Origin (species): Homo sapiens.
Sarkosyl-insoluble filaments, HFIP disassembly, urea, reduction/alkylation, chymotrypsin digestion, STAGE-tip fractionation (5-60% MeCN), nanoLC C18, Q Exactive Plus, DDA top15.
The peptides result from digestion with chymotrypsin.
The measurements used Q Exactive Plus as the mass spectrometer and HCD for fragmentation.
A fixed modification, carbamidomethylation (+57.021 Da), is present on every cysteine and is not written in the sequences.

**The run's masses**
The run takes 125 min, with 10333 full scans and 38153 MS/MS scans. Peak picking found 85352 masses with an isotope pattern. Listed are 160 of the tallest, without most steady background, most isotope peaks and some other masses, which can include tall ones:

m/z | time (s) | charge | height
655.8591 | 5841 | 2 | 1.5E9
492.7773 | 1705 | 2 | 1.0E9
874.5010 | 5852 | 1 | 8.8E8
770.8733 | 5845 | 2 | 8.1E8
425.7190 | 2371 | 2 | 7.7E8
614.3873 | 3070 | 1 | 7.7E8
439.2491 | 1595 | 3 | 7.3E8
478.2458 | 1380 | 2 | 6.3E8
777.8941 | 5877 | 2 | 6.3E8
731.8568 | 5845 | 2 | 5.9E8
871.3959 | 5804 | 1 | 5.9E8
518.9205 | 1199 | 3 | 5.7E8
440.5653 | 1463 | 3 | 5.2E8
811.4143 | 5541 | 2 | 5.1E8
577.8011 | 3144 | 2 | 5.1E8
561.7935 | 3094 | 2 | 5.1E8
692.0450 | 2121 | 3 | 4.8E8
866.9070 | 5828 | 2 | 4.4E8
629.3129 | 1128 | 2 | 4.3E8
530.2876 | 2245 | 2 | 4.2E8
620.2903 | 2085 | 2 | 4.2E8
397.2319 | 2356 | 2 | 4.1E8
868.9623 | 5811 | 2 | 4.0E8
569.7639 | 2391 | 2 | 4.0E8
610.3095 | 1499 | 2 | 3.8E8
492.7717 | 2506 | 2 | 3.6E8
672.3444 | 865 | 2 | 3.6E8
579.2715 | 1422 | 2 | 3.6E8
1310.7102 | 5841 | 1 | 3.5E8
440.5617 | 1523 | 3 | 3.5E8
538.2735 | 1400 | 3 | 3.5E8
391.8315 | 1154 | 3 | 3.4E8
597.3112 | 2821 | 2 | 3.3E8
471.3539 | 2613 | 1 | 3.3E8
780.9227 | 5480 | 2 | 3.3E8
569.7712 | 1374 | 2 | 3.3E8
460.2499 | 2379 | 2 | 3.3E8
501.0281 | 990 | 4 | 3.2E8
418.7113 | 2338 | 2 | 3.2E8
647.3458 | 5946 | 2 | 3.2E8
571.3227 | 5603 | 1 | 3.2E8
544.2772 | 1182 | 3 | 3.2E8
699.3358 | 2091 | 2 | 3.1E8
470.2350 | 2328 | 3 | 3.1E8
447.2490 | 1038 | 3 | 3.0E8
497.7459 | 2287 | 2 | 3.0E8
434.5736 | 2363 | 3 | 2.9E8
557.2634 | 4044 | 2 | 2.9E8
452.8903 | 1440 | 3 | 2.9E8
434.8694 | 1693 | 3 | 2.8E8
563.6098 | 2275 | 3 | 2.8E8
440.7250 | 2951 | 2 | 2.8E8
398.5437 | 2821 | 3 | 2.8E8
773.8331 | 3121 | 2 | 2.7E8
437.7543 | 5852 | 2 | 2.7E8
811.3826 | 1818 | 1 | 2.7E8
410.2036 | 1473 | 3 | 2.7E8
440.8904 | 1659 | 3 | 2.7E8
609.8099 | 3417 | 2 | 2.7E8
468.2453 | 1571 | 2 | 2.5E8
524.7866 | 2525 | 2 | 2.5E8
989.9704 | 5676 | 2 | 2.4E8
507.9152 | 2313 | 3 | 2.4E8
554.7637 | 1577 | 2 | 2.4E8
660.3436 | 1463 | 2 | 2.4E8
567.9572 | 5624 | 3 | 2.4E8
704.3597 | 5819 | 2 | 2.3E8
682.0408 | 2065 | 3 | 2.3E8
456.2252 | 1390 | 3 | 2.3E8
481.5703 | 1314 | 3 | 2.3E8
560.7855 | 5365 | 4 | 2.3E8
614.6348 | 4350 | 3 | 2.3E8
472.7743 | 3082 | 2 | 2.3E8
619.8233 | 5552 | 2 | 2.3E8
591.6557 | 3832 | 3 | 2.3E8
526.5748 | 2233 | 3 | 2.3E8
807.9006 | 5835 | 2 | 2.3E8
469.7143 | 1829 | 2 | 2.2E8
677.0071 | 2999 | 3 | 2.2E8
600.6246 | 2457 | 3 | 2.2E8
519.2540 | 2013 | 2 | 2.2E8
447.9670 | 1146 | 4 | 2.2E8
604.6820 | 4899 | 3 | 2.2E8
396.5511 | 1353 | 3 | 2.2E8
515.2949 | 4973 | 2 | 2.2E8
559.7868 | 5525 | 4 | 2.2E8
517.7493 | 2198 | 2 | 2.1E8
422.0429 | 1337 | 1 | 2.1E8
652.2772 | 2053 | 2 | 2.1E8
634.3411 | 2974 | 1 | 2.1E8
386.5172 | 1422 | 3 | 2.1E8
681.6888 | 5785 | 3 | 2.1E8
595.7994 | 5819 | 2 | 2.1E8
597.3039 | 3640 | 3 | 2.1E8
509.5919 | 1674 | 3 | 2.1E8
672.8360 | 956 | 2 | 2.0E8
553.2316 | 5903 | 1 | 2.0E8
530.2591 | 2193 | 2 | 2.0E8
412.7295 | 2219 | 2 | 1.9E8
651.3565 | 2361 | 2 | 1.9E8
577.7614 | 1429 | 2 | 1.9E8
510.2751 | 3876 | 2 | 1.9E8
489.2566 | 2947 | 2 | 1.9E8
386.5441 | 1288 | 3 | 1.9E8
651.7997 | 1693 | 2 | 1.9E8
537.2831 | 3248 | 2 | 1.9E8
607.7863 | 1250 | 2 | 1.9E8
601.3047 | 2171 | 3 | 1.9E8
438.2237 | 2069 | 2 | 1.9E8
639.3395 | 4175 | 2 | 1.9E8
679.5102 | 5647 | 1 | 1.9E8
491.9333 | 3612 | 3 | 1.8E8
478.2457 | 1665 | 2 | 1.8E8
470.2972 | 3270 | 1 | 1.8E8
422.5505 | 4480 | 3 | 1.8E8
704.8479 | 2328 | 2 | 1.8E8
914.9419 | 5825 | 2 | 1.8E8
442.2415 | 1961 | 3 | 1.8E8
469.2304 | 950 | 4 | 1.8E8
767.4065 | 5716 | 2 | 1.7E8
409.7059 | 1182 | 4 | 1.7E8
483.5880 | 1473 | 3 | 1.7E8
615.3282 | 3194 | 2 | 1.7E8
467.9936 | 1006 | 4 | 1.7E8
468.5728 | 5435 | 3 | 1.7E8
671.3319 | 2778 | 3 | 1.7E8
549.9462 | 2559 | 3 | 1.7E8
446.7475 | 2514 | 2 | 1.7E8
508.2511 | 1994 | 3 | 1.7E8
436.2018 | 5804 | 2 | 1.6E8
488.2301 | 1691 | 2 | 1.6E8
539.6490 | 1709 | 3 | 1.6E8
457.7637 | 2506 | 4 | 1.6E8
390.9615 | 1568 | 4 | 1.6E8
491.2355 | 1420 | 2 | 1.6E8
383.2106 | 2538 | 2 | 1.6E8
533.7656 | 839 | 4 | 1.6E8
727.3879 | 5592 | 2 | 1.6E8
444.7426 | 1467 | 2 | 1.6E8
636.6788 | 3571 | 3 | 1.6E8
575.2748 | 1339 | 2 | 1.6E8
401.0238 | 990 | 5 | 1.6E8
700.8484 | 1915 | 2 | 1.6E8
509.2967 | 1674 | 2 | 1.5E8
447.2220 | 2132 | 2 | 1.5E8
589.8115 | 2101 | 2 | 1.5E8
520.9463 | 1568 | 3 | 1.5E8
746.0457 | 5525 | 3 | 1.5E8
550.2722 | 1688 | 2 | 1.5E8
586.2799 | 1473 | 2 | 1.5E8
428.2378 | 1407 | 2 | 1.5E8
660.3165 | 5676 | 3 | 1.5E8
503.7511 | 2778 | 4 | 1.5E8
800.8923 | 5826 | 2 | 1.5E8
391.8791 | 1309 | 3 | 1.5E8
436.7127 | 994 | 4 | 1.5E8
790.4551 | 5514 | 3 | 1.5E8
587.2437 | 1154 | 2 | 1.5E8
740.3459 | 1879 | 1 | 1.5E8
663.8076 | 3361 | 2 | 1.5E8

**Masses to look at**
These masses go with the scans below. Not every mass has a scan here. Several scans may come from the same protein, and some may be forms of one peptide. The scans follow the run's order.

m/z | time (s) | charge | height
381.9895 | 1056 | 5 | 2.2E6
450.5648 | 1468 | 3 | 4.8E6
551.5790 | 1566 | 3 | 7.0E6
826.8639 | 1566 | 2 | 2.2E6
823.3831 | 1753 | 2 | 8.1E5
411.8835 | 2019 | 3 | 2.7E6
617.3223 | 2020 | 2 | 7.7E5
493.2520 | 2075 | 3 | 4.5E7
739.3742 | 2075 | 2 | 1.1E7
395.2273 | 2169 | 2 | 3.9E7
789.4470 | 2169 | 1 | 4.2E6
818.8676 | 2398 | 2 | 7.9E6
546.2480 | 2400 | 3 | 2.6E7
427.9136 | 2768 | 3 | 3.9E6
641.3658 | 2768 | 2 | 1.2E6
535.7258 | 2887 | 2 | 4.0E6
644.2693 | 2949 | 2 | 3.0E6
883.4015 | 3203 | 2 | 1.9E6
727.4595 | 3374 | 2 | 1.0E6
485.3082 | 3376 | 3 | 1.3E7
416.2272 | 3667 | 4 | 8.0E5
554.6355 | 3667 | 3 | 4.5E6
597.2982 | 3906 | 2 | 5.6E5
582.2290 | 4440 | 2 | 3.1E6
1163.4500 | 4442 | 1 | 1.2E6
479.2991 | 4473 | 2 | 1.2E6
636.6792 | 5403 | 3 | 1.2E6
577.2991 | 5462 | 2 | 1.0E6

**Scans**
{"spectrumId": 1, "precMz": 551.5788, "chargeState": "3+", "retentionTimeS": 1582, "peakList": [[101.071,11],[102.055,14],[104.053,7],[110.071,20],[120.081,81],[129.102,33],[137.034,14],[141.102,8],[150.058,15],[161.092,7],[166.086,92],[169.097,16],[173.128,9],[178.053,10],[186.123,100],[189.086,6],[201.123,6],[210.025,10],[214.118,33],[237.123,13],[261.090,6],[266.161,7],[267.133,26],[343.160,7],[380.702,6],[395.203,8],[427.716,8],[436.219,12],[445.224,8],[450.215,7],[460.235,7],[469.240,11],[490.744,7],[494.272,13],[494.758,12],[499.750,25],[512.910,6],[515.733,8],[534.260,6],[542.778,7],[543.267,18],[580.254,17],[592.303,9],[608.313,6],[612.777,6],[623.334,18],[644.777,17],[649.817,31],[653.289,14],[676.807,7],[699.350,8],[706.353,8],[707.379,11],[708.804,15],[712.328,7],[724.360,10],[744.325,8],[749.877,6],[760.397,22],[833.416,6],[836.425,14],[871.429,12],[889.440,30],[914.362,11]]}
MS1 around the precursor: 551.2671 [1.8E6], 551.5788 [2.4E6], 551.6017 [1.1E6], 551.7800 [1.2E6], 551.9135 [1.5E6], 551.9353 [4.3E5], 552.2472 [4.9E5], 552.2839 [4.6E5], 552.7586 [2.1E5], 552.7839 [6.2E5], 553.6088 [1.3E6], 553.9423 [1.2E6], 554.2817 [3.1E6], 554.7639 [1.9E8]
Peaks accounted for: 166.09 is y1; 237.12 is y2; 186.12 is b2; 515.73 is b9++; 580.25 is b10++; 644.78 is b11++; 708.80 is b12++; 744.33 is b13++; 169.10 is b2-NH3; 101.07 is Q immonium; 102.06 is E immonium; 104.05 is M immonium; 120.08 is F immonium
Best hit: GKRPAEDM(+15.99)EEEQAF
Confidence: probable, 90%
Source protein: Heterogeneous nuclear ribonucleoprotein K (HNRNPK, P61978)

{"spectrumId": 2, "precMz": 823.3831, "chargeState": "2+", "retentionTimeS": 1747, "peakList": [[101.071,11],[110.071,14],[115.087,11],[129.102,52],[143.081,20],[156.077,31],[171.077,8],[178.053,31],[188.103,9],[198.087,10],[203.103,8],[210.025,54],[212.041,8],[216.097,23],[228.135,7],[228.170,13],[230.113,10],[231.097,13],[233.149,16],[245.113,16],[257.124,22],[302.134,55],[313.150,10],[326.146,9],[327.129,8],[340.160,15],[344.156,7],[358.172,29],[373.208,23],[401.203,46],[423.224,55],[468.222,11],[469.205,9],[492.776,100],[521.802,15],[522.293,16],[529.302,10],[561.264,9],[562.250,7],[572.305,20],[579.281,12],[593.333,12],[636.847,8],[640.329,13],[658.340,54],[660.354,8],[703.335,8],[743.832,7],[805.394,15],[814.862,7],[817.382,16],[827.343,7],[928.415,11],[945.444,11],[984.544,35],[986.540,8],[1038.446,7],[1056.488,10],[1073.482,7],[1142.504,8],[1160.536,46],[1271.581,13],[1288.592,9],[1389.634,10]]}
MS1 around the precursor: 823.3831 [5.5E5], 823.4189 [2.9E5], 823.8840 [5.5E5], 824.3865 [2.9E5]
Peaks accounted for: 233.15 is y2; 572.31 is y5; 703.34 is y6; 817.38 is y7; 945.44 is y8; 1160.54 is y10; 1288.59 is y11; 1389.63 is y12; 143.08 is b2; 257.12 is b3; 358.17 is b4; 928.42 is y8-NH3; 743.83 is y13-NH3++; 340.16 is b4-H2O; 468.22 is b5-H2O; 469.21 is b5-NH3; 115.09 is a2; 814.86 is p-NH3++; 326.15 is NTQ-H2O internal; 344.16 is NTQ internal; 101.07 is Q immonium; 110.07 is H immonium
Best hit: AANTQSQQNMHTTTL
Confidence: confident, 99%
Source protein: WD repeat-containing protein 7 (WDR7, Q9Y4E6)

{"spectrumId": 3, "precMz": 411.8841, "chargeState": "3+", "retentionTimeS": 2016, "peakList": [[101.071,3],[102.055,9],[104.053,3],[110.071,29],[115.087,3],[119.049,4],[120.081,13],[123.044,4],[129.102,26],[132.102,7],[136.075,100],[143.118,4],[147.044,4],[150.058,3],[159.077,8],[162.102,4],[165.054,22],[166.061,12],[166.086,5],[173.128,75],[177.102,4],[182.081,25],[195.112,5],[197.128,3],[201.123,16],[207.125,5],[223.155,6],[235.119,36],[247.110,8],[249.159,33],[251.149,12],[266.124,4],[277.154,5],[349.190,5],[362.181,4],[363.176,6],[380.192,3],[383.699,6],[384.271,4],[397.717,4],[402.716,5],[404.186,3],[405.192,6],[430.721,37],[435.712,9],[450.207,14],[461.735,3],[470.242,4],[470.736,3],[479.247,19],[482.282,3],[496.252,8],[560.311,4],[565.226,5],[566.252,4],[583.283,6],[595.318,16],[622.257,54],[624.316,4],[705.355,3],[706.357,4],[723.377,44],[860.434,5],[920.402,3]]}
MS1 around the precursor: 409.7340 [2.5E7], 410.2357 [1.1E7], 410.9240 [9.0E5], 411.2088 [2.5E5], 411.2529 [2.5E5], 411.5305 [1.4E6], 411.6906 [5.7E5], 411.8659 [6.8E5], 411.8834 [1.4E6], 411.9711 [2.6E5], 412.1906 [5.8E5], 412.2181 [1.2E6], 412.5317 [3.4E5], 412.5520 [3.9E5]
Peaks accounted for: 182.08 is y1; 496.25 is y4; 595.32 is y5; 723.38 is y6; 860.43 is y7; 430.72 is y7++; 479.25 is y8++; 277.15 is b2; 706.36 is y6-NH3; 470.24 is y8-H2O++; 470.74 is y8-NH3++; 249.16 is a2; 159.08 is SA internal; 207.13 is PH-CO internal; 235.12 is PH internal; 266.12 is HQ internal; 363.18 is PHQ internal; 101.07 is Q immonium; 110.07 is H immonium; 136.08 is Y immonium
Best hit: LYPHQVSARY
Confidence: confident, 99%
Source protein: WD repeat-containing protein 7 (WDR7, Q9Y4E6)

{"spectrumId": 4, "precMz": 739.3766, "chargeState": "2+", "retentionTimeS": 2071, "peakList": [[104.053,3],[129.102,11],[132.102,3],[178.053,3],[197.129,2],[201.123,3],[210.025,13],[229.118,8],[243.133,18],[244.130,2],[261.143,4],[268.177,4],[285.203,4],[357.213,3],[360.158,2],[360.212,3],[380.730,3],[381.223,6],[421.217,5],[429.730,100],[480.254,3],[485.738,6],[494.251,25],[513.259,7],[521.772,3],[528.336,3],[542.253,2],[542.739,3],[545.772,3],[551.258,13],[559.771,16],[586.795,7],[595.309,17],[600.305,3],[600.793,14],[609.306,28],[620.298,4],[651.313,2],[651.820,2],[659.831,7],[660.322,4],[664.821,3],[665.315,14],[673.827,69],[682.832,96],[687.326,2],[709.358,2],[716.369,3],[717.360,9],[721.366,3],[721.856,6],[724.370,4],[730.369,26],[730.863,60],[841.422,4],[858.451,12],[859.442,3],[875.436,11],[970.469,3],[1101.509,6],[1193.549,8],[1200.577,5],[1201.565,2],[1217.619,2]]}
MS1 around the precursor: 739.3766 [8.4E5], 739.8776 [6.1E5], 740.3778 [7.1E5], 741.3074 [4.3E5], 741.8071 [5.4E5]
Peaks accounted for: 132.10 is y1; 261.14 is y2; 360.21 is y3; 620.30 is y5; 1193.55 is y10; 285.20 is b2; 528.34 is b4; 858.45 is b7; 429.73 is b7++; 494.25 is b8++; 559.77 is b9++; 609.31 is b10++; 673.83 is b11++; 243.13 is y2-H2O; 268.18 is b2-NH3; 841.42 is b7-NH3; 421.22 is b7-NH3++; 970.47 is b8-NH3; 485.74 is b8-NH3++; 1101.51 is b9-NH3; 551.26 is b9-NH3++; 1200.58 is b10-NH3; 600.31 is b10-H2O++; 600.79 is b10-NH3++; 664.82 is b11-H2O++; 665.32 is b11-NH3++; 730.37 is p-H2O++; 730.86 is p-NH3++; 201.12 is VE-CO internal; 229.12 is VE internal; 360.16 is EMV internal; 104.05 is M immonium
Best hit: KRSRNTDEMVEL
Confidence: confident, 99%
Source protein: Heterogeneous nuclear ribonucleoprotein K (HNRNPK, P61978)

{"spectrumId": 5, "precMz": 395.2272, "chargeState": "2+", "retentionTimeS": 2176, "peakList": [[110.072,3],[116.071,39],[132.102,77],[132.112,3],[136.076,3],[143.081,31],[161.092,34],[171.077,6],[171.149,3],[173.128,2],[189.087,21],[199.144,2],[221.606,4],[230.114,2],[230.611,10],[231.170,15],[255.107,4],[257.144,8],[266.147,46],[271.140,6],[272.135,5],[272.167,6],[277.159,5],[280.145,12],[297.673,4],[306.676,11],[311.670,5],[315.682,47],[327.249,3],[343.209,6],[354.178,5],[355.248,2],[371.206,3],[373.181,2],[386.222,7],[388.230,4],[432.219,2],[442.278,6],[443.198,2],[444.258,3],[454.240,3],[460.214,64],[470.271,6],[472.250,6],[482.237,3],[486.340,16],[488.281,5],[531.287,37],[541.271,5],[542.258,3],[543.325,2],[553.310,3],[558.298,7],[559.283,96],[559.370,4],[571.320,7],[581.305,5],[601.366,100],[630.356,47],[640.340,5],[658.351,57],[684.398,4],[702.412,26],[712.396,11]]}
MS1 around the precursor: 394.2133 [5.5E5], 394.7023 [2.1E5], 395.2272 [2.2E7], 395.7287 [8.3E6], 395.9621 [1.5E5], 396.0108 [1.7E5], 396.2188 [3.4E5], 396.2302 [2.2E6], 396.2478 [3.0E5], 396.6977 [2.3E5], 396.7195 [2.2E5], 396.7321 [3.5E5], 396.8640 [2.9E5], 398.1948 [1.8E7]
Peaks accounted for: 132.10 is y1; 231.17 is y2; 486.34 is y4; 601.37 is y5; 702.41 is y6; 189.09 is b2; 460.21 is b4; 230.61 is b4++; 559.28 is b5; 280.15 is b5++; 658.35 is b6; 684.40 is y6-H2O; 171.08 is b2-H2O; 221.61 is b4-H2O++; 541.27 is b5-H2O; 542.26 is b5-NH3; 271.14 is b5-H2O++; 640.34 is b6-H2O; 161.09 is a2; 432.22 is a4; 531.29 is a5; 630.36 is a6; 386.22 is p-H2O++; 171.15 is VV-CO internal; 199.14 is VV internal; 272.14 is DR internal; 355.25 is RVV internal; 371.21 is DRV internal; 373.18 is TDR internal; 470.27 is DRVV internal; 472.25 is TDRV internal
Best hit: STDRVVL
Confidence: confident, 99%
Source protein: Heterogeneous nuclear ribonucleoprotein K (HNRNPK, P61978)

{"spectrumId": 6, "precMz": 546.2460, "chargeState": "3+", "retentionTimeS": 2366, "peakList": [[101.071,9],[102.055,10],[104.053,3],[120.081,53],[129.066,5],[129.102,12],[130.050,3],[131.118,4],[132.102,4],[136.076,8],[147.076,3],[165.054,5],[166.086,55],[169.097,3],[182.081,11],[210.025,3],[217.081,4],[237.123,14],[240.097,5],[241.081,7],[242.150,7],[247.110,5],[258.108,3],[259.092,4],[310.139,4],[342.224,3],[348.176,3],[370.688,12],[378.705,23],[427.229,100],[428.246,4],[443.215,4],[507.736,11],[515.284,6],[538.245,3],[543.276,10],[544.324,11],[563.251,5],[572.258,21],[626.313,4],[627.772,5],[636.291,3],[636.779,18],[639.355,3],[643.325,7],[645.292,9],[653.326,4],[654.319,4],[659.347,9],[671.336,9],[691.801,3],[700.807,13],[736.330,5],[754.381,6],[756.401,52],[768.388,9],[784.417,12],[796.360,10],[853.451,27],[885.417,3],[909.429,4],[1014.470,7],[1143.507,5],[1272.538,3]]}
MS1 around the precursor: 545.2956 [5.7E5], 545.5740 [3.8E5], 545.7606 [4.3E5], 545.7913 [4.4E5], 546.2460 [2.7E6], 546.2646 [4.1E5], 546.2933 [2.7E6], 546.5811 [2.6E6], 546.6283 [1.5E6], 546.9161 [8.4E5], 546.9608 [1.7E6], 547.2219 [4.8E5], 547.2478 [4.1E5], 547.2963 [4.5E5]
Compared with scan 1, this peptide measures about 16.00 Da lighter. Recurring here: that scan's y1 and y2. Moved by the same mass, divided by the ion's charge: scan 1's b9++ to 507.74, b10++ to 572.26, b11++ to 636.78, b12++ to 700.81, b13++ to 736.33.
Peaks accounted for: 166.09 is y1; 237.12 is y2; 342.22 is b3; 639.36 is b6; 754.38 is b7; 885.42 is b8; 443.22 is b8++; 1014.47 is b9; 507.74 is b9++; 1143.51 is b10; 572.26 is b10++; 1272.54 is b11; 636.78 is b11++; 700.81 is b12++; 736.33 is b13++; 169.10 is b2-NH3; 563.25 is b10-H2O++; 627.77 is b11-H2O++; 691.80 is b12-H2O++; 101.07 is Q immonium; 102.06 is E immonium; 104.05 is M immonium; 120.08 is F immonium
Best hit: GKRPAEDMEEEQAF
Confidence: confident, 99%
Source protein: Heterogeneous nuclear ribonucleoprotein K (HNRNPK, P61978)

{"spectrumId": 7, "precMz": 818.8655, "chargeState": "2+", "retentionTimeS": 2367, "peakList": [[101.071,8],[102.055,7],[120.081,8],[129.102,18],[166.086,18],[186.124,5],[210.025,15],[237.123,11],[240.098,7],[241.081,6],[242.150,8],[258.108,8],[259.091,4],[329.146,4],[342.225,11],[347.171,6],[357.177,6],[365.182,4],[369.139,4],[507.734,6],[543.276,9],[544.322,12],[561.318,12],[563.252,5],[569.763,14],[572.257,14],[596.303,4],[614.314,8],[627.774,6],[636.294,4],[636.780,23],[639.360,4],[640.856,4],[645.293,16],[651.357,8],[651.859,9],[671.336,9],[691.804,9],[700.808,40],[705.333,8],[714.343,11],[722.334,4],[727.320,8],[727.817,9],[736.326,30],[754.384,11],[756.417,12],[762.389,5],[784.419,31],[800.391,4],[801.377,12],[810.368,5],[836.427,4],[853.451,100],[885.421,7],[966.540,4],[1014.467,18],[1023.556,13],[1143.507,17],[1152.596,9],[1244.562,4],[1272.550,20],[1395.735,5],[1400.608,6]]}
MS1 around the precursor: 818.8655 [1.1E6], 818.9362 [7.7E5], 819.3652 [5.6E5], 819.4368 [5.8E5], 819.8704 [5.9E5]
The same neutral mass as scan 6, in a different charge state and at about the same time. Shared peaks include scan 6's b10, b10++, b11, b11++, b12++, b13++, y1 and y2.
Peaks accounted for: 166.09 is y1; 237.12 is y2; 365.18 is y3; 186.12 is b2; 342.23 is b3; 639.36 is b6; 754.38 is b7; 885.42 is b8; 1014.47 is b9; 507.73 is b9++; 1143.51 is b10; 572.26 is b10++; 1272.55 is b11; 636.78 is b11++; 1400.61 is b12; 700.81 is b12++; 736.33 is b13++; 347.17 is y3-H2O; 563.25 is b10-H2O++; 627.77 is b11-H2O++; 691.80 is b12-H2O++; 727.32 is b13-H2O++; 727.82 is b13-NH3++; 1244.56 is a11; 240.10 is EQ-H2O internal; 241.08 is EE-H2O internal; 258.11 is EQ internal; 259.09 is EE internal; 329.15 is EQA internal; 101.07 is Q immonium; 102.06 is E immonium; 120.08 is F immonium
Best hit: GKRPAEDMEEEQAF
Confidence: confident, 99%
Source protein: Heterogeneous nuclear ribonucleoprotein K (HNRNPK, P61978)

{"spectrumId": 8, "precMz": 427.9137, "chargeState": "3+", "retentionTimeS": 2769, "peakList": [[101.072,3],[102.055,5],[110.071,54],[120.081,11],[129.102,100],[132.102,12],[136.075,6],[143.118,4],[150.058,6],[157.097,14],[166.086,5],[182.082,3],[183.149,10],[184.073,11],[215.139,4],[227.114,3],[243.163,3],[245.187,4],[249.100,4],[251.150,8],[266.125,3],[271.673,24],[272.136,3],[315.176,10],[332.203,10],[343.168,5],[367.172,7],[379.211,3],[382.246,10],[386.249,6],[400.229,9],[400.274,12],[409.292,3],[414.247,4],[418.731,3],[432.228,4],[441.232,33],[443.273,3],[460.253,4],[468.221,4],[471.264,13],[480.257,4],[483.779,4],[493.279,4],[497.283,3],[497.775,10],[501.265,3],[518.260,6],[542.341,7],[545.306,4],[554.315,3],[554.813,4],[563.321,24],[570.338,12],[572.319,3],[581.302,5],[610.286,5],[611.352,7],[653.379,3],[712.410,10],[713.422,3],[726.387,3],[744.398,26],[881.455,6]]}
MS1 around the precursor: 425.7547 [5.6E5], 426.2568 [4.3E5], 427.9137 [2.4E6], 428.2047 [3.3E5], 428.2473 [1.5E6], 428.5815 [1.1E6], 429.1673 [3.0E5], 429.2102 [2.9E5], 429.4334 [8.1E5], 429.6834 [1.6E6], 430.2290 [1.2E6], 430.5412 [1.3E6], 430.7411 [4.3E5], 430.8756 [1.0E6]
Peaks accounted for: 132.10 is y1; 245.19 is y2; 382.25 is y3; 611.35 is y5; 563.32 is y10++; 157.10 is b2; 400.23 is b4; 471.26 is b5; 570.34 is b6; 493.28 is y4-NH3; 554.32 is y10-H2O++; 554.81 is y10-NH3++; 653.38 is b7-H2O; 129.10 is a2; 443.27 is a5; 542.34 is a6; 251.15 is HL internal; 266.13 is QH internal; 315.18 is SRA internal; 367.17 is TQH internal; 379.21 is QHL internal; 414.25 is VSRA internal; 468.22 is TTQH internal; 480.26 is TQHL internal; 101.07 is Q immonium; 110.07 is H immonium
Best hit: GVSRAVTTQHLL
Confidence: confident, 99%
Source protein: WD repeat-containing protein 7 (WDR7, Q9Y4E6)

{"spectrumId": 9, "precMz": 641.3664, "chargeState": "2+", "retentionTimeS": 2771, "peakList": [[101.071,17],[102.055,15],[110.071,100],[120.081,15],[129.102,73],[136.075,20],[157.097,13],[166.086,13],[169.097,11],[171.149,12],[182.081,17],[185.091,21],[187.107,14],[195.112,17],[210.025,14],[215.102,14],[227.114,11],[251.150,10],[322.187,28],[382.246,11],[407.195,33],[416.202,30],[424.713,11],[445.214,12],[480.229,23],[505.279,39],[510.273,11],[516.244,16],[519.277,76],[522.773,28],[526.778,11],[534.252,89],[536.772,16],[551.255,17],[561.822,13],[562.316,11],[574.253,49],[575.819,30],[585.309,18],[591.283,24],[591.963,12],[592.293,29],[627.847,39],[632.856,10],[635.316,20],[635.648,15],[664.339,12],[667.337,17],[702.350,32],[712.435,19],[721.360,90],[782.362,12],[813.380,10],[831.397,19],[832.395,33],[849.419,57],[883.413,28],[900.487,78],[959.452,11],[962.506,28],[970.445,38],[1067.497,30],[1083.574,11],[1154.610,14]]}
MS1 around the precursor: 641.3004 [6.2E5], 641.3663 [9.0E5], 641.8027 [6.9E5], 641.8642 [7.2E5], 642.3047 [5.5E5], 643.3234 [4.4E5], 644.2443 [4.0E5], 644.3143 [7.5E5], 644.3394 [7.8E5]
Peaks accounted for: 382.25 is y3; 157.10 is b2; 900.49 is b9; 519.28 is b10++; 575.82 is b11++; 510.27 is b10-H2O++; 129.10 is a2; 632.86 is p-NH3++; 101.07 is Q immonium; 110.07 is H immonium
Best hit: GVSRAVTTQHLL
Confidence: probable, 90%
Source protein: WD repeat-containing protein 7 (WDR7, Q9Y4E6)
Probable second peptide in the scan: VDPSTDERLSY (2+, m/z 641.30): 182.08 is y1; 215.10 is b2; 667.34 is y5; 782.36 is y6; 883.41 is y7; 970.45 is y8; 1067.50 is y9

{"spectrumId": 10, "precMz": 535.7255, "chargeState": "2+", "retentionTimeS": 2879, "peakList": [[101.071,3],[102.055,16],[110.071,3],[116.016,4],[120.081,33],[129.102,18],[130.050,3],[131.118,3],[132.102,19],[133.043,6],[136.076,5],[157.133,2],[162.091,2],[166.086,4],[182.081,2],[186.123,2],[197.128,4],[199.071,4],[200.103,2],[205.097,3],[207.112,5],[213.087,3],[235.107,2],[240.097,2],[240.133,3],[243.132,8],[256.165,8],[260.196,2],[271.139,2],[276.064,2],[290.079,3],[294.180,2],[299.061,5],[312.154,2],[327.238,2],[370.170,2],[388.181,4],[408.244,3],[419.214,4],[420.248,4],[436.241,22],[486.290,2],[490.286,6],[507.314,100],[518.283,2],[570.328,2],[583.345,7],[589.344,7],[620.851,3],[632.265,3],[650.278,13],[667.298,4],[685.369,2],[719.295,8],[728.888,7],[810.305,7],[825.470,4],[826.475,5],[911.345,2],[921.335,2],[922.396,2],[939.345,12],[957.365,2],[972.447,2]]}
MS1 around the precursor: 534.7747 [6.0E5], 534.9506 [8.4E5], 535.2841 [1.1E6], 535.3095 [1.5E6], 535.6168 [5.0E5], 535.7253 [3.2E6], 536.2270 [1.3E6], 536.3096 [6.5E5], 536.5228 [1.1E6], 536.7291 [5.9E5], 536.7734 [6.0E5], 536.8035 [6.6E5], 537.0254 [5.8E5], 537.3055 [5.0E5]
Peaks accounted for: 132.10 is y1; 186.12 is b2; 388.18 is b4; 650.28 is b6; 810.31 is b7; 939.35 is b8; 243.13 is y2-H2O; 370.17 is b4-H2O; 632.27 is b6-H2O; 921.34 is b8-H2O; 102.06 is E immonium; 120.08 is F immonium; 133.04 is C(cam) immonium
Best hit: KGSDFDCEL
Confidence: confident, 99%
Source protein: Heterogeneous nuclear ribonucleoprotein K (HNRNPK, P61978)

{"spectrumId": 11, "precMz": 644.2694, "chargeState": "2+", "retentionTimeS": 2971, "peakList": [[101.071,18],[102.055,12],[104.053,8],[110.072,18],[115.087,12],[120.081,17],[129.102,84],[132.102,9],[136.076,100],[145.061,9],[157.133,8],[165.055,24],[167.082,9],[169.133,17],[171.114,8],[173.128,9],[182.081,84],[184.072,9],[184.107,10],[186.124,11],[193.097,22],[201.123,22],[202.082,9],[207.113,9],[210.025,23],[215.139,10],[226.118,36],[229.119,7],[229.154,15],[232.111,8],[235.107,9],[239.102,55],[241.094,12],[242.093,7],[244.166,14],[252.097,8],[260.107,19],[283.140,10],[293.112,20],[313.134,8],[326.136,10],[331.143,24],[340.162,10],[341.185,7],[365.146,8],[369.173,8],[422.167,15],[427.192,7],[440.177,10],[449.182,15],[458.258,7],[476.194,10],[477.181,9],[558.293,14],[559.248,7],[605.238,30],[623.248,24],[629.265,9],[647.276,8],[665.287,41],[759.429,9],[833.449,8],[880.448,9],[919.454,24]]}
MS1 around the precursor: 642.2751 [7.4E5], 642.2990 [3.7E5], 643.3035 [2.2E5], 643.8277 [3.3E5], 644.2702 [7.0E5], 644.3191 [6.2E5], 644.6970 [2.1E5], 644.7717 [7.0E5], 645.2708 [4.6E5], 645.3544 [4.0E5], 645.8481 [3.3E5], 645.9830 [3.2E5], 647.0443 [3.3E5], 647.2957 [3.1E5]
Peaks accounted for: 182.08 is y1; 239.10 is y2; 326.14 is y3; 440.18 is y5; 665.29 is y7; 260.11 is b2; 331.14 is b3; 623.25 is b5; 365.15 is y4-H2O; 422.17 is y5-H2O; 647.28 is y7-H2O; 242.09 is b2-H2O; 313.13 is b3-H2O; 476.19 is b4-H2O; 477.18 is b4-NH3; 605.24 is b5-H2O; 101.07 is a1; 232.11 is a2; 145.06 is GS internal; 184.07 is GGS-H2O internal; 202.08 is GGS internal; 207.11 is AY-CO internal; 226.12 is PQ internal; 235.11 is AY internal; 283.14 is PQG internal; 293.11 is YE internal; 340.16 is PQGG internal; 427.19 is PQGGS internal; 102.06 is E immonium; 104.05 is M immonium; 136.08 is Y immonium
Best hit: QMAYEPQGGSGY
Confidence: confident, 99%
Source protein: Heterogeneous nuclear ribonucleoprotein K (HNRNPK, P61978)

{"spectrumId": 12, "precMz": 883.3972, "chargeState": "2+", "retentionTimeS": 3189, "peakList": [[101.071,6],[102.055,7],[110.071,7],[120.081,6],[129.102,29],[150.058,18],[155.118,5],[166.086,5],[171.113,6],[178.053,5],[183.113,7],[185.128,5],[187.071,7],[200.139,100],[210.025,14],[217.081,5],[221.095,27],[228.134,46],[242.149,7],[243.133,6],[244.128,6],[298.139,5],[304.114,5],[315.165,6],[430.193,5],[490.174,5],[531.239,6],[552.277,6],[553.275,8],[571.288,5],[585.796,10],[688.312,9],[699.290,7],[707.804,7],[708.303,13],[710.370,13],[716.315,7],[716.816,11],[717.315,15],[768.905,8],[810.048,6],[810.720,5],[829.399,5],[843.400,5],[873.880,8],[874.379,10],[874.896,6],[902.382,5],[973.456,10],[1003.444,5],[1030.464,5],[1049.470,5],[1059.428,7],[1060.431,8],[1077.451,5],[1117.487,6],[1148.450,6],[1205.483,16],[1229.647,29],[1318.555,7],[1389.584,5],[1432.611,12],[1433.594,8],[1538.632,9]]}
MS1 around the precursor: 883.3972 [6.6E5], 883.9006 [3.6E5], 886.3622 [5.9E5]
Peaks accounted for: 150.06 is y1; 221.10 is y2; 228.13 is b2; 315.17 is b3; 430.19 is b4; 531.24 is b5; 973.46 is b9; 1432.61 is b14; 716.82 is b14++; 298.14 is b3-NH3; 699.29 is b7-H2O; 707.80 is b14-H2O++; 708.30 is b14-NH3++; 200.14 is a2; 874.90 is p-NH3++; 171.11 is GL internal; 185.13 is LA internal; 187.07 is AD internal; 217.08 is DT internal; 242.15 is GLA internal; 244.13 is DK internal; 304.11 is SDT internal; 101.07 is Q immonium; 102.06 is E immonium; 717.32 is b14++ isotope
Best hit: NISDTADKQGSEEGLAM
Confidence: confident, 99%
Source protein: WD repeat-containing protein 7 (WDR7, Q9Y4E6)

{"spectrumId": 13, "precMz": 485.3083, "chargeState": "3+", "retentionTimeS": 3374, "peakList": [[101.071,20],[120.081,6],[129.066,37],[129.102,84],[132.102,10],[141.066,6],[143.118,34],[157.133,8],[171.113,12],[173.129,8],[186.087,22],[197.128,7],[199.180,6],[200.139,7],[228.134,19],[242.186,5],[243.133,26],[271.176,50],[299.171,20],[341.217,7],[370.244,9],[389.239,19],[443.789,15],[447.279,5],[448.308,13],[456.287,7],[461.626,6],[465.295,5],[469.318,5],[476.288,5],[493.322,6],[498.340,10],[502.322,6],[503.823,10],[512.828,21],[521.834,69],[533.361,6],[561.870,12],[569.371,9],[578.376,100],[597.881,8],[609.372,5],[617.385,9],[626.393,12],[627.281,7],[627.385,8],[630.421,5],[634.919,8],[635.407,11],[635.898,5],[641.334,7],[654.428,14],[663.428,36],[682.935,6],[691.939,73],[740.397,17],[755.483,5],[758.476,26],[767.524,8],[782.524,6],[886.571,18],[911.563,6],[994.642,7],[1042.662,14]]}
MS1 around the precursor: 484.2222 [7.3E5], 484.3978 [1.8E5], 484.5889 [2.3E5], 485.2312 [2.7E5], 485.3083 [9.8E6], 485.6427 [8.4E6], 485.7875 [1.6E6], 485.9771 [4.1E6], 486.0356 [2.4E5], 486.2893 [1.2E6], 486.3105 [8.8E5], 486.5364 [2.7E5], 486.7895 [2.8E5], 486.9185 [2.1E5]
Peaks accounted for: 132.10 is y1; 389.24 is y3; 502.32 is y4; 630.42 is y5; 758.48 is y7; 886.57 is y8; 443.79 is y8++; 493.32 is y9++; 1042.66 is y10; 521.83 is y10++; 578.38 is y11++; 634.92 is y12++; 663.43 is y13++; 691.94 is y14++; 461.63 is y14+++; 129.07 is b2; 186.09 is b3; 299.17 is b4; 243.13 is y2-H2O; 512.83 is y10-H2O++; 569.37 is y11-H2O++; 654.43 is y13-H2O++; 682.94 is y14-H2O++; 101.07 is a2; 271.18 is a4; 143.12 is GI-CO internal; 171.11 is GI internal; 200.14 is AK internal; 228.13 is GGI internal; 242.19 is KI internal; 341.22 is GGII internal; 370.24 is GAKI internal
Best hit: AGGIIGVKGAKIKEL
Confidence: confident, 99%
Source protein: Heterogeneous nuclear ribonucleoprotein K (HNRNPK, P61978)

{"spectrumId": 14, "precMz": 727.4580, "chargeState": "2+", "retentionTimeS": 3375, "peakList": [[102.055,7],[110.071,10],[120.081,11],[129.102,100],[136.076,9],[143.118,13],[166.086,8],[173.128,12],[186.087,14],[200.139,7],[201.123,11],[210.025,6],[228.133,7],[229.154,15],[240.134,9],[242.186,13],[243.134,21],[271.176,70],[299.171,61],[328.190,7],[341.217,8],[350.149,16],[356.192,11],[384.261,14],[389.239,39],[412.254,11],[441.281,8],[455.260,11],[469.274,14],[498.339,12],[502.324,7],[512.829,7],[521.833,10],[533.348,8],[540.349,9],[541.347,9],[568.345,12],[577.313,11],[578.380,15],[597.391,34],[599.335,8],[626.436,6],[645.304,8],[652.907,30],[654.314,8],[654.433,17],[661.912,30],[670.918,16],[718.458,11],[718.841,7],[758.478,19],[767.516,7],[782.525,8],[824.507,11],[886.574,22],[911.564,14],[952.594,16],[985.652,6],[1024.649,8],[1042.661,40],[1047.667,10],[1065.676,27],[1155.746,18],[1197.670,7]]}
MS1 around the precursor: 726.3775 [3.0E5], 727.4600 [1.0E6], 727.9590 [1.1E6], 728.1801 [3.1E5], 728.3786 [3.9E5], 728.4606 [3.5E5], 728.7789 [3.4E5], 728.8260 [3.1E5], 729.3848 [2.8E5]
Same neutral mass as scan 13, in a different charge state and at about the same time. The peaks in common include scan 13's b4, y3, y4, y7, y8, y10, y10++ and y11++.
Peaks accounted for: 389.24 is y3; 502.32 is y4; 758.48 is y7; 886.57 is y8; 985.65 is y9; 1042.66 is y10; 521.83 is y10++; 1155.75 is y11; 578.38 is y11++; 186.09 is b3; 299.17 is b4; 412.25 is b5; 469.27 is b6; 568.35 is b7; 824.51 is b10; 952.59 is b11; 1065.68 is b12; 533.35 is b12++; 597.39 is b13++; 661.91 is b14++; 243.13 is y2-H2O; 1024.65 is y10-H2O; 512.83 is y10-H2O++; 1047.67 is b12-H2O; 652.91 is b14-H2O++; 271.18 is a4; 384.26 is a5; 441.28 is a6; 540.35 is a7; 718.46 is p-H2O++; 200.14 is AK internal; 228.13 is GGI internal; 242.19 is KI internal; 341.22 is GGII internal; 102.06 is E immonium
Best hit: AGGIIGVKGAKIKEL
Confidence: confident, 99%
Source protein: Heterogeneous nuclear ribonucleoprotein K (HNRNPK, P61978)

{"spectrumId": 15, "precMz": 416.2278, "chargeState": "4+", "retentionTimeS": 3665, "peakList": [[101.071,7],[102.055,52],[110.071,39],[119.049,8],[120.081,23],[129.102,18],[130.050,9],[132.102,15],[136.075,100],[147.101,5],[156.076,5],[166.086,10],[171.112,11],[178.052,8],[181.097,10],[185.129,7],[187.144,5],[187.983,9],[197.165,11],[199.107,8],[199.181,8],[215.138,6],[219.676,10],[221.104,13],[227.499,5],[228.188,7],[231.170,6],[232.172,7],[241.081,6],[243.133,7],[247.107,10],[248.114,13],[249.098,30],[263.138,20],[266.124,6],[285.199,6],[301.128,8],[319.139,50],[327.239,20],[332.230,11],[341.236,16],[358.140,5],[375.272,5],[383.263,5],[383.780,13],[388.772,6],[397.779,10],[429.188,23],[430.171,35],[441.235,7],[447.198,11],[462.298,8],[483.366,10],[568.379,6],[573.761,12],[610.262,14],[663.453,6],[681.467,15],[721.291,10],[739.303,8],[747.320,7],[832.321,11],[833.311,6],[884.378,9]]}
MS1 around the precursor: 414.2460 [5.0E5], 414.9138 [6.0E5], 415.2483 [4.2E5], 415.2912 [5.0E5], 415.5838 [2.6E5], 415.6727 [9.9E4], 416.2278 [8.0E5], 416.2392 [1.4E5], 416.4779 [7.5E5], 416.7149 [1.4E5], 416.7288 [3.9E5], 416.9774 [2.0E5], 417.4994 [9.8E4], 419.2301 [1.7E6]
Peaks accounted for: 319.14 is y2; 447.20 is y3; 610.26 is y4; 739.30 is y5; 129.10 is b2++; 483.37 is b4; 681.47 is b6; 341.24 is b6++; 397.78 is b7++; 462.30 is b8++; 301.13 is y2-H2O; 429.19 is y3-H2O; 430.17 is y3-NH3; 721.29 is y5-H2O; 663.45 is b6-H2O; 332.23 is b6-H2O++; 388.77 is b7-H2O++; 171.11 is PT-CO internal; 181.10 is PT-H2O internal; 187.14 is TL-CO internal; 199.11 is PT internal; 215.14 is TL internal; 243.13 is LE internal; 266.12 is QH internal; 441.24 is PTLE internal; 101.07 is Q immonium; 102.06 is E immonium; 110.07 is H immonium; 136.08 is Y immonium
Best hit: KKIIPTLEEYQHY
Confidence: confident, 99%
Source protein: a variant or close relative of Heterogeneous nuclear ribonucleoprotein K (HNRNPK, P61978)

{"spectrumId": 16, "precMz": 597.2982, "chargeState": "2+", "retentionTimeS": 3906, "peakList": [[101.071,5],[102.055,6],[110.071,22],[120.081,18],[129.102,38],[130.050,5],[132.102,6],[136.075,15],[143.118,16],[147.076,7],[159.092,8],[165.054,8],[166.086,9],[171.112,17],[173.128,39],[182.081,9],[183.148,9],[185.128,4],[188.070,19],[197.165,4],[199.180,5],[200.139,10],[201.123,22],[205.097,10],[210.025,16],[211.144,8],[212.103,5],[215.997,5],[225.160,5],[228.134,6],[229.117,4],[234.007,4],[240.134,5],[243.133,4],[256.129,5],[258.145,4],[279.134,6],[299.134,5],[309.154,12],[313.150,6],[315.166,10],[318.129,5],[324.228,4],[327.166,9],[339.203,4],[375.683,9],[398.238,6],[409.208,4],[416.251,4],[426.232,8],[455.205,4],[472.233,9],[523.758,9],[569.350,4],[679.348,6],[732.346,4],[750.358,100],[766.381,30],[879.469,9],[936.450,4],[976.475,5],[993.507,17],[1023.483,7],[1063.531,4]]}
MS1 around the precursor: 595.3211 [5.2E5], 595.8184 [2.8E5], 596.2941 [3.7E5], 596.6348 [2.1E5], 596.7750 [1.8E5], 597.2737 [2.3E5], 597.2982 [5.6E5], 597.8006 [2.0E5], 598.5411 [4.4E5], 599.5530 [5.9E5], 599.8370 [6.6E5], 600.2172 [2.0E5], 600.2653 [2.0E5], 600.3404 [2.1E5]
Peaks accounted for: 182.08 is y1; 279.13 is y2; 750.36 is y6; 375.68 is y6++; 936.45 is y8; 1023.48 is y9; 171.11 is b2; 258.15 is b3; 732.35 is y6-H2O; 240.13 is b3-H2O; 327.17 is b4-H2O; 426.23 is b5-H2O; 143.12 is a2; 472.23 is PSMR internal; 136.08 is Y immonium
Best hit: GLSSVPSMRPY
Confidence: probable, 90%
Source protein: Very long chain fatty acid elongase 5 (ELOVL5, Q9NYP7)

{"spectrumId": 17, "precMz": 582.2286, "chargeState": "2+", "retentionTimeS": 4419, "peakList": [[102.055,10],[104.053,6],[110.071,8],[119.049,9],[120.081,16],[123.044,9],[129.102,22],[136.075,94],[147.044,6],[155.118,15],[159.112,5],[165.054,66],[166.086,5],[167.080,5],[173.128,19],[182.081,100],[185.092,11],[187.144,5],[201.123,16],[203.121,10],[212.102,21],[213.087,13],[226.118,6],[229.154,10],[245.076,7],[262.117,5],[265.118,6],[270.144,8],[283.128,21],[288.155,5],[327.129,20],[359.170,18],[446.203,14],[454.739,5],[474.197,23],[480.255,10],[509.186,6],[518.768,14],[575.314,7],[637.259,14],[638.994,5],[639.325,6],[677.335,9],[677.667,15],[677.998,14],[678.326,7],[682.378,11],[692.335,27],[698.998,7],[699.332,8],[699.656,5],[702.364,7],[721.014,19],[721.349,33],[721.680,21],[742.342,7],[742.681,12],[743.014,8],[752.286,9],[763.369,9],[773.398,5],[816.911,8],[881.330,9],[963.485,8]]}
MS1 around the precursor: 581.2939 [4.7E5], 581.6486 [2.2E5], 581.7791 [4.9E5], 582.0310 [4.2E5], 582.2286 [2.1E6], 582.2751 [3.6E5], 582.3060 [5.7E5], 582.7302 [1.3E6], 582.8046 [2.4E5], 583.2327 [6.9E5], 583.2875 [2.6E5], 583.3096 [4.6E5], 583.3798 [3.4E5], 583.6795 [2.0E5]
Peaks accounted for: 182.08 is y1; 283.13 is y2; 213.09 is b2; 327.13 is b3; 474.20 is b4; 637.26 is b5; 752.29 is b6; 881.33 is b7; 265.12 is y2-H2O; 509.19 is y4-H2O; 185.09 is a2; 446.20 is a4; 359.17 is PNF internal; 102.06 is E immonium; 120.08 is F immonium; 136.08 is Y immonium
Best hit: DPNFYDETY
Confidence: confident, 99%
Source protein: Heterogeneous nuclear ribonucleoprotein K (HNRNPK, P61978)

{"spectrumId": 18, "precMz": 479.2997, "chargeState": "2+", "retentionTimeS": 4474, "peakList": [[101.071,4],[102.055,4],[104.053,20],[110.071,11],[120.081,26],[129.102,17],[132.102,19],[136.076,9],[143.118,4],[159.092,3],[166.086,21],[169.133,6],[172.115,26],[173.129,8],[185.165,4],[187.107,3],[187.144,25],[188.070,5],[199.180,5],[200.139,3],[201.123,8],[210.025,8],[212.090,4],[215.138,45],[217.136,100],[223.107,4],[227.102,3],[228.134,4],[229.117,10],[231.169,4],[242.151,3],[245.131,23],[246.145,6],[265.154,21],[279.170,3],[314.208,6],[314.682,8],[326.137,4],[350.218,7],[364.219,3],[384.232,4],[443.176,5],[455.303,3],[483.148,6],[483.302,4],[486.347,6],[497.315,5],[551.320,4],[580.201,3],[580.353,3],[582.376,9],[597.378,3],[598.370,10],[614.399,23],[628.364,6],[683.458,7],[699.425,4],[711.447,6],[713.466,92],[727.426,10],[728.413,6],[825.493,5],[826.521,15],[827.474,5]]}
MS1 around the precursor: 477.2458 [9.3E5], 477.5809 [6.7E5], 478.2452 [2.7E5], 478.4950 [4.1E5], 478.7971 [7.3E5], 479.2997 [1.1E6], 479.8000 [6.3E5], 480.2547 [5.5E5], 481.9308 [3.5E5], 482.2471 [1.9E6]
Peaks accounted for: 132.10 is y1; 231.17 is y2; 486.35 is y4; 614.40 is y5; 713.47 is y6; 245.13 is b2; 628.36 is b5; 314.68 is b5++; 727.43 is b6; 364.22 is b6++; 597.38 is y5-NH3; 217.14 is a2; 200.14 is VQ-CO internal; 228.13 is VQ internal; 384.23 is VQR internal; 483.30 is VQRV internal; 497.32 is IVQR internal; 101.07 is Q immonium; 104.05 is M immonium
Best hit: MIVQRVVL
Confidence: confident, 99%
Source protein: Prostaglandin reductase 2 (PTGR2, Q8N8N7)

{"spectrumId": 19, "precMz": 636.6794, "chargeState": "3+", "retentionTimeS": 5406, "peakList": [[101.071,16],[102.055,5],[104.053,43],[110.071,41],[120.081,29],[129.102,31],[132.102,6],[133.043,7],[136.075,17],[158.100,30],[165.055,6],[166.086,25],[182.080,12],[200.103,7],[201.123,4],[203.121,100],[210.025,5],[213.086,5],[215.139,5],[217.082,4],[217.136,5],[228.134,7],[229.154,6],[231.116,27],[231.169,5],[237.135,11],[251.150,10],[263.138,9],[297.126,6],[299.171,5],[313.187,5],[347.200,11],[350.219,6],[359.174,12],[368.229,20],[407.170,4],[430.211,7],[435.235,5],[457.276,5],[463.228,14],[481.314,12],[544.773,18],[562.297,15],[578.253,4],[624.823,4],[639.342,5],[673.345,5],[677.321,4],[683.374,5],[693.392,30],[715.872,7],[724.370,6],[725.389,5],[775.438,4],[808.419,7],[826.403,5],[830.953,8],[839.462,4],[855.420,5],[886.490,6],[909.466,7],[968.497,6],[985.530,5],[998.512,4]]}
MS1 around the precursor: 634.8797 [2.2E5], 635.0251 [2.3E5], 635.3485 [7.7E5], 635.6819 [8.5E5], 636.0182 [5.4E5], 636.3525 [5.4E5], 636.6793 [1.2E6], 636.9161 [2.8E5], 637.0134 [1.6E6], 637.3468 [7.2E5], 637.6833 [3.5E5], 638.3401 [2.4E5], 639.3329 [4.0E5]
Peaks accounted for: 132.10 is y1; 231.17 is y2; 368.23 is y3; 481.31 is y4; 693.39 is y6; 347.20 is y6++; 808.42 is y7; 909.47 is y8; 683.37 is y12++; 775.44 is y14++; 839.46 is y15++; 231.12 is b2; 359.17 is b3; 430.21 is b4; 886.49 is b8; 350.22 is y3-H2O; 830.95 is y15-NH3++; 435.24 is b8-NH3++; 203.12 is a2; 200.10 is QA internal; 213.09 is DP internal; 215.14 is LT internal; 217.08 is TD internal; 228.13 is VQ internal; 237.14 is HV internal; 251.15 is IH internal; 299.17 is VQA internal; 313.19 is QAI internal; 457.28 is IKTN internal; 463.23 is PDIH internal; 562.30 is PDIHV internal; 101.07 is Q immonium; 104.05 is M immonium; 110.07 is H immonium
Best hit: MVQAIKTNLTDPDIHVL
Confidence: confident, 99%
Source protein: WD repeat-containing protein 7 (WDR7, Q9Y4E6)

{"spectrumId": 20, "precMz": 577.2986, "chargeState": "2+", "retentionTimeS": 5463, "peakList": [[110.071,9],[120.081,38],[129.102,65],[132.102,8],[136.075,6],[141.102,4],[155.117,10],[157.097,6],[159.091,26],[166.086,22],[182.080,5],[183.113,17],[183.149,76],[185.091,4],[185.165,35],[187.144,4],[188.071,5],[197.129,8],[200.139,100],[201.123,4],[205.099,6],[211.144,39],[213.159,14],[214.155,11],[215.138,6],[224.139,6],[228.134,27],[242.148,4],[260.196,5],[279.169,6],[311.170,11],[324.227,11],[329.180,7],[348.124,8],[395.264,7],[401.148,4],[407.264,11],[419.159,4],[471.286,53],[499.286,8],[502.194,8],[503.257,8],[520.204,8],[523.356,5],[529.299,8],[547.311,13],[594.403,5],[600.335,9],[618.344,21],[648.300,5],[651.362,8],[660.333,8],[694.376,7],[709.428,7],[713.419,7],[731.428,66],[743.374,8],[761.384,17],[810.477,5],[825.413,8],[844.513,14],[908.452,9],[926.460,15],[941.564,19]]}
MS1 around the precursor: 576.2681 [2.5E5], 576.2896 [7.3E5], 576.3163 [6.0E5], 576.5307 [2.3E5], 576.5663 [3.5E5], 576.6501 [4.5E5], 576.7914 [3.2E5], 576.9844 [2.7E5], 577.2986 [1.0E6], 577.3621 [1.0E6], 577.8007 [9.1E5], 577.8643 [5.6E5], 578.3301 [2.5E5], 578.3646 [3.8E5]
Peaks accounted for: 166.09 is y1; 279.17 is y2; 407.26 is y3; 694.38 is y6; 825.41 is y7; 926.46 is y8; 228.13 is b2; 329.18 is b3; 908.45 is y8-H2O; 311.17 is b3-H2O; 200.14 is a2; 348.12 is TMD internal; 419.16 is MDTA internal; 120.08 is F immonium
Best hit: NLTMDTAKLF
Confidence: confident, 98%
Source protein: WD repeat-containing protein 7 (WDR7, Q9Y4E6)

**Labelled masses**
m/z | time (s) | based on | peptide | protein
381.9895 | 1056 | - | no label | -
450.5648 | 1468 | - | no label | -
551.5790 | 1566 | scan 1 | GKRPAEDM(+15.99)EEEQAF | HNRNPK
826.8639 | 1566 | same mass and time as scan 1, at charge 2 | GKRPAEDM(+15.99)EEEQAF | HNRNPK
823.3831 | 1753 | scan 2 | AANTQSQQNMHTTTL | WDR7
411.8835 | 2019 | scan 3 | LYPHQVSARY | WDR7
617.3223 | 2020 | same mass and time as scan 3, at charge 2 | LYPHQVSARY | WDR7
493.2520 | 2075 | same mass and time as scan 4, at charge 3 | KRSRNTDEMVEL | HNRNPK
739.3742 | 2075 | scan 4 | KRSRNTDEMVEL | HNRNPK
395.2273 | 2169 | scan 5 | STDRVVL | HNRNPK
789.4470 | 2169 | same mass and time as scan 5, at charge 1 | STDRVVL | HNRNPK
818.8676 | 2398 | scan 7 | GKRPAEDMEEEQAF | HNRNPK
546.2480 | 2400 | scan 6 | GKRPAEDMEEEQAF | HNRNPK
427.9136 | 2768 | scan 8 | GVSRAVTTQHLL | WDR7
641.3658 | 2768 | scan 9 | GVSRAVTTQHLL | WDR7
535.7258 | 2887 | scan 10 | KGSDFDCEL | HNRNPK
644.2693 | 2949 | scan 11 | QMAYEPQGGSGY | HNRNPK
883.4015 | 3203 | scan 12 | NISDTADKQGSEEGLAM | WDR7
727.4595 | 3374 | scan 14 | AGGIIGVKGAKIKEL | HNRNPK
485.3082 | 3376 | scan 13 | AGGIIGVKGAKIKEL | HNRNPK
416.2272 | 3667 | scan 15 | KKIIPTLEEYQHY | a variant or close relative of HNRNPK
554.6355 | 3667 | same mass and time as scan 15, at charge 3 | KKIIPTLEEYQHY | a variant or close relative of HNRNPK
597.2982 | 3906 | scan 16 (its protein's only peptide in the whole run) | GLSSVPSMRPY | ELOVL5 (rests on one peptide)
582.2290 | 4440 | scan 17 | DPNFYDETY | HNRNPK
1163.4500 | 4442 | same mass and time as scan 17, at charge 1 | DPNFYDETY | HNRNPK
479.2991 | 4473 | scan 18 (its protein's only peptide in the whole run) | MIVQRVVL | PTGR2 (rests on one peptide)
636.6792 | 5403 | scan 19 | MVQAIKTNLTDPDIHVL | WDR7
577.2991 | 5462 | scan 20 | NLTMDTAKLF | WDR7

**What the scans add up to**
- Scans 1, 4, 5, 6, 7, 10, 11, 13, 14, 15 and 17: 8 peptides of Heterogeneous nuclear ribonucleoprotein K (HNRNPK, P61978) or of its close relatives.
- Scans 2, 3, 8, 9, 12, 19 and 20: 6 peptides of WD repeat-containing protein 7 (WDR7, Q9Y4E6). These scans cover residues 357-373, 471-480, 675-691, 794-803, 881-892 and 1285-1299 of its 1490 residues.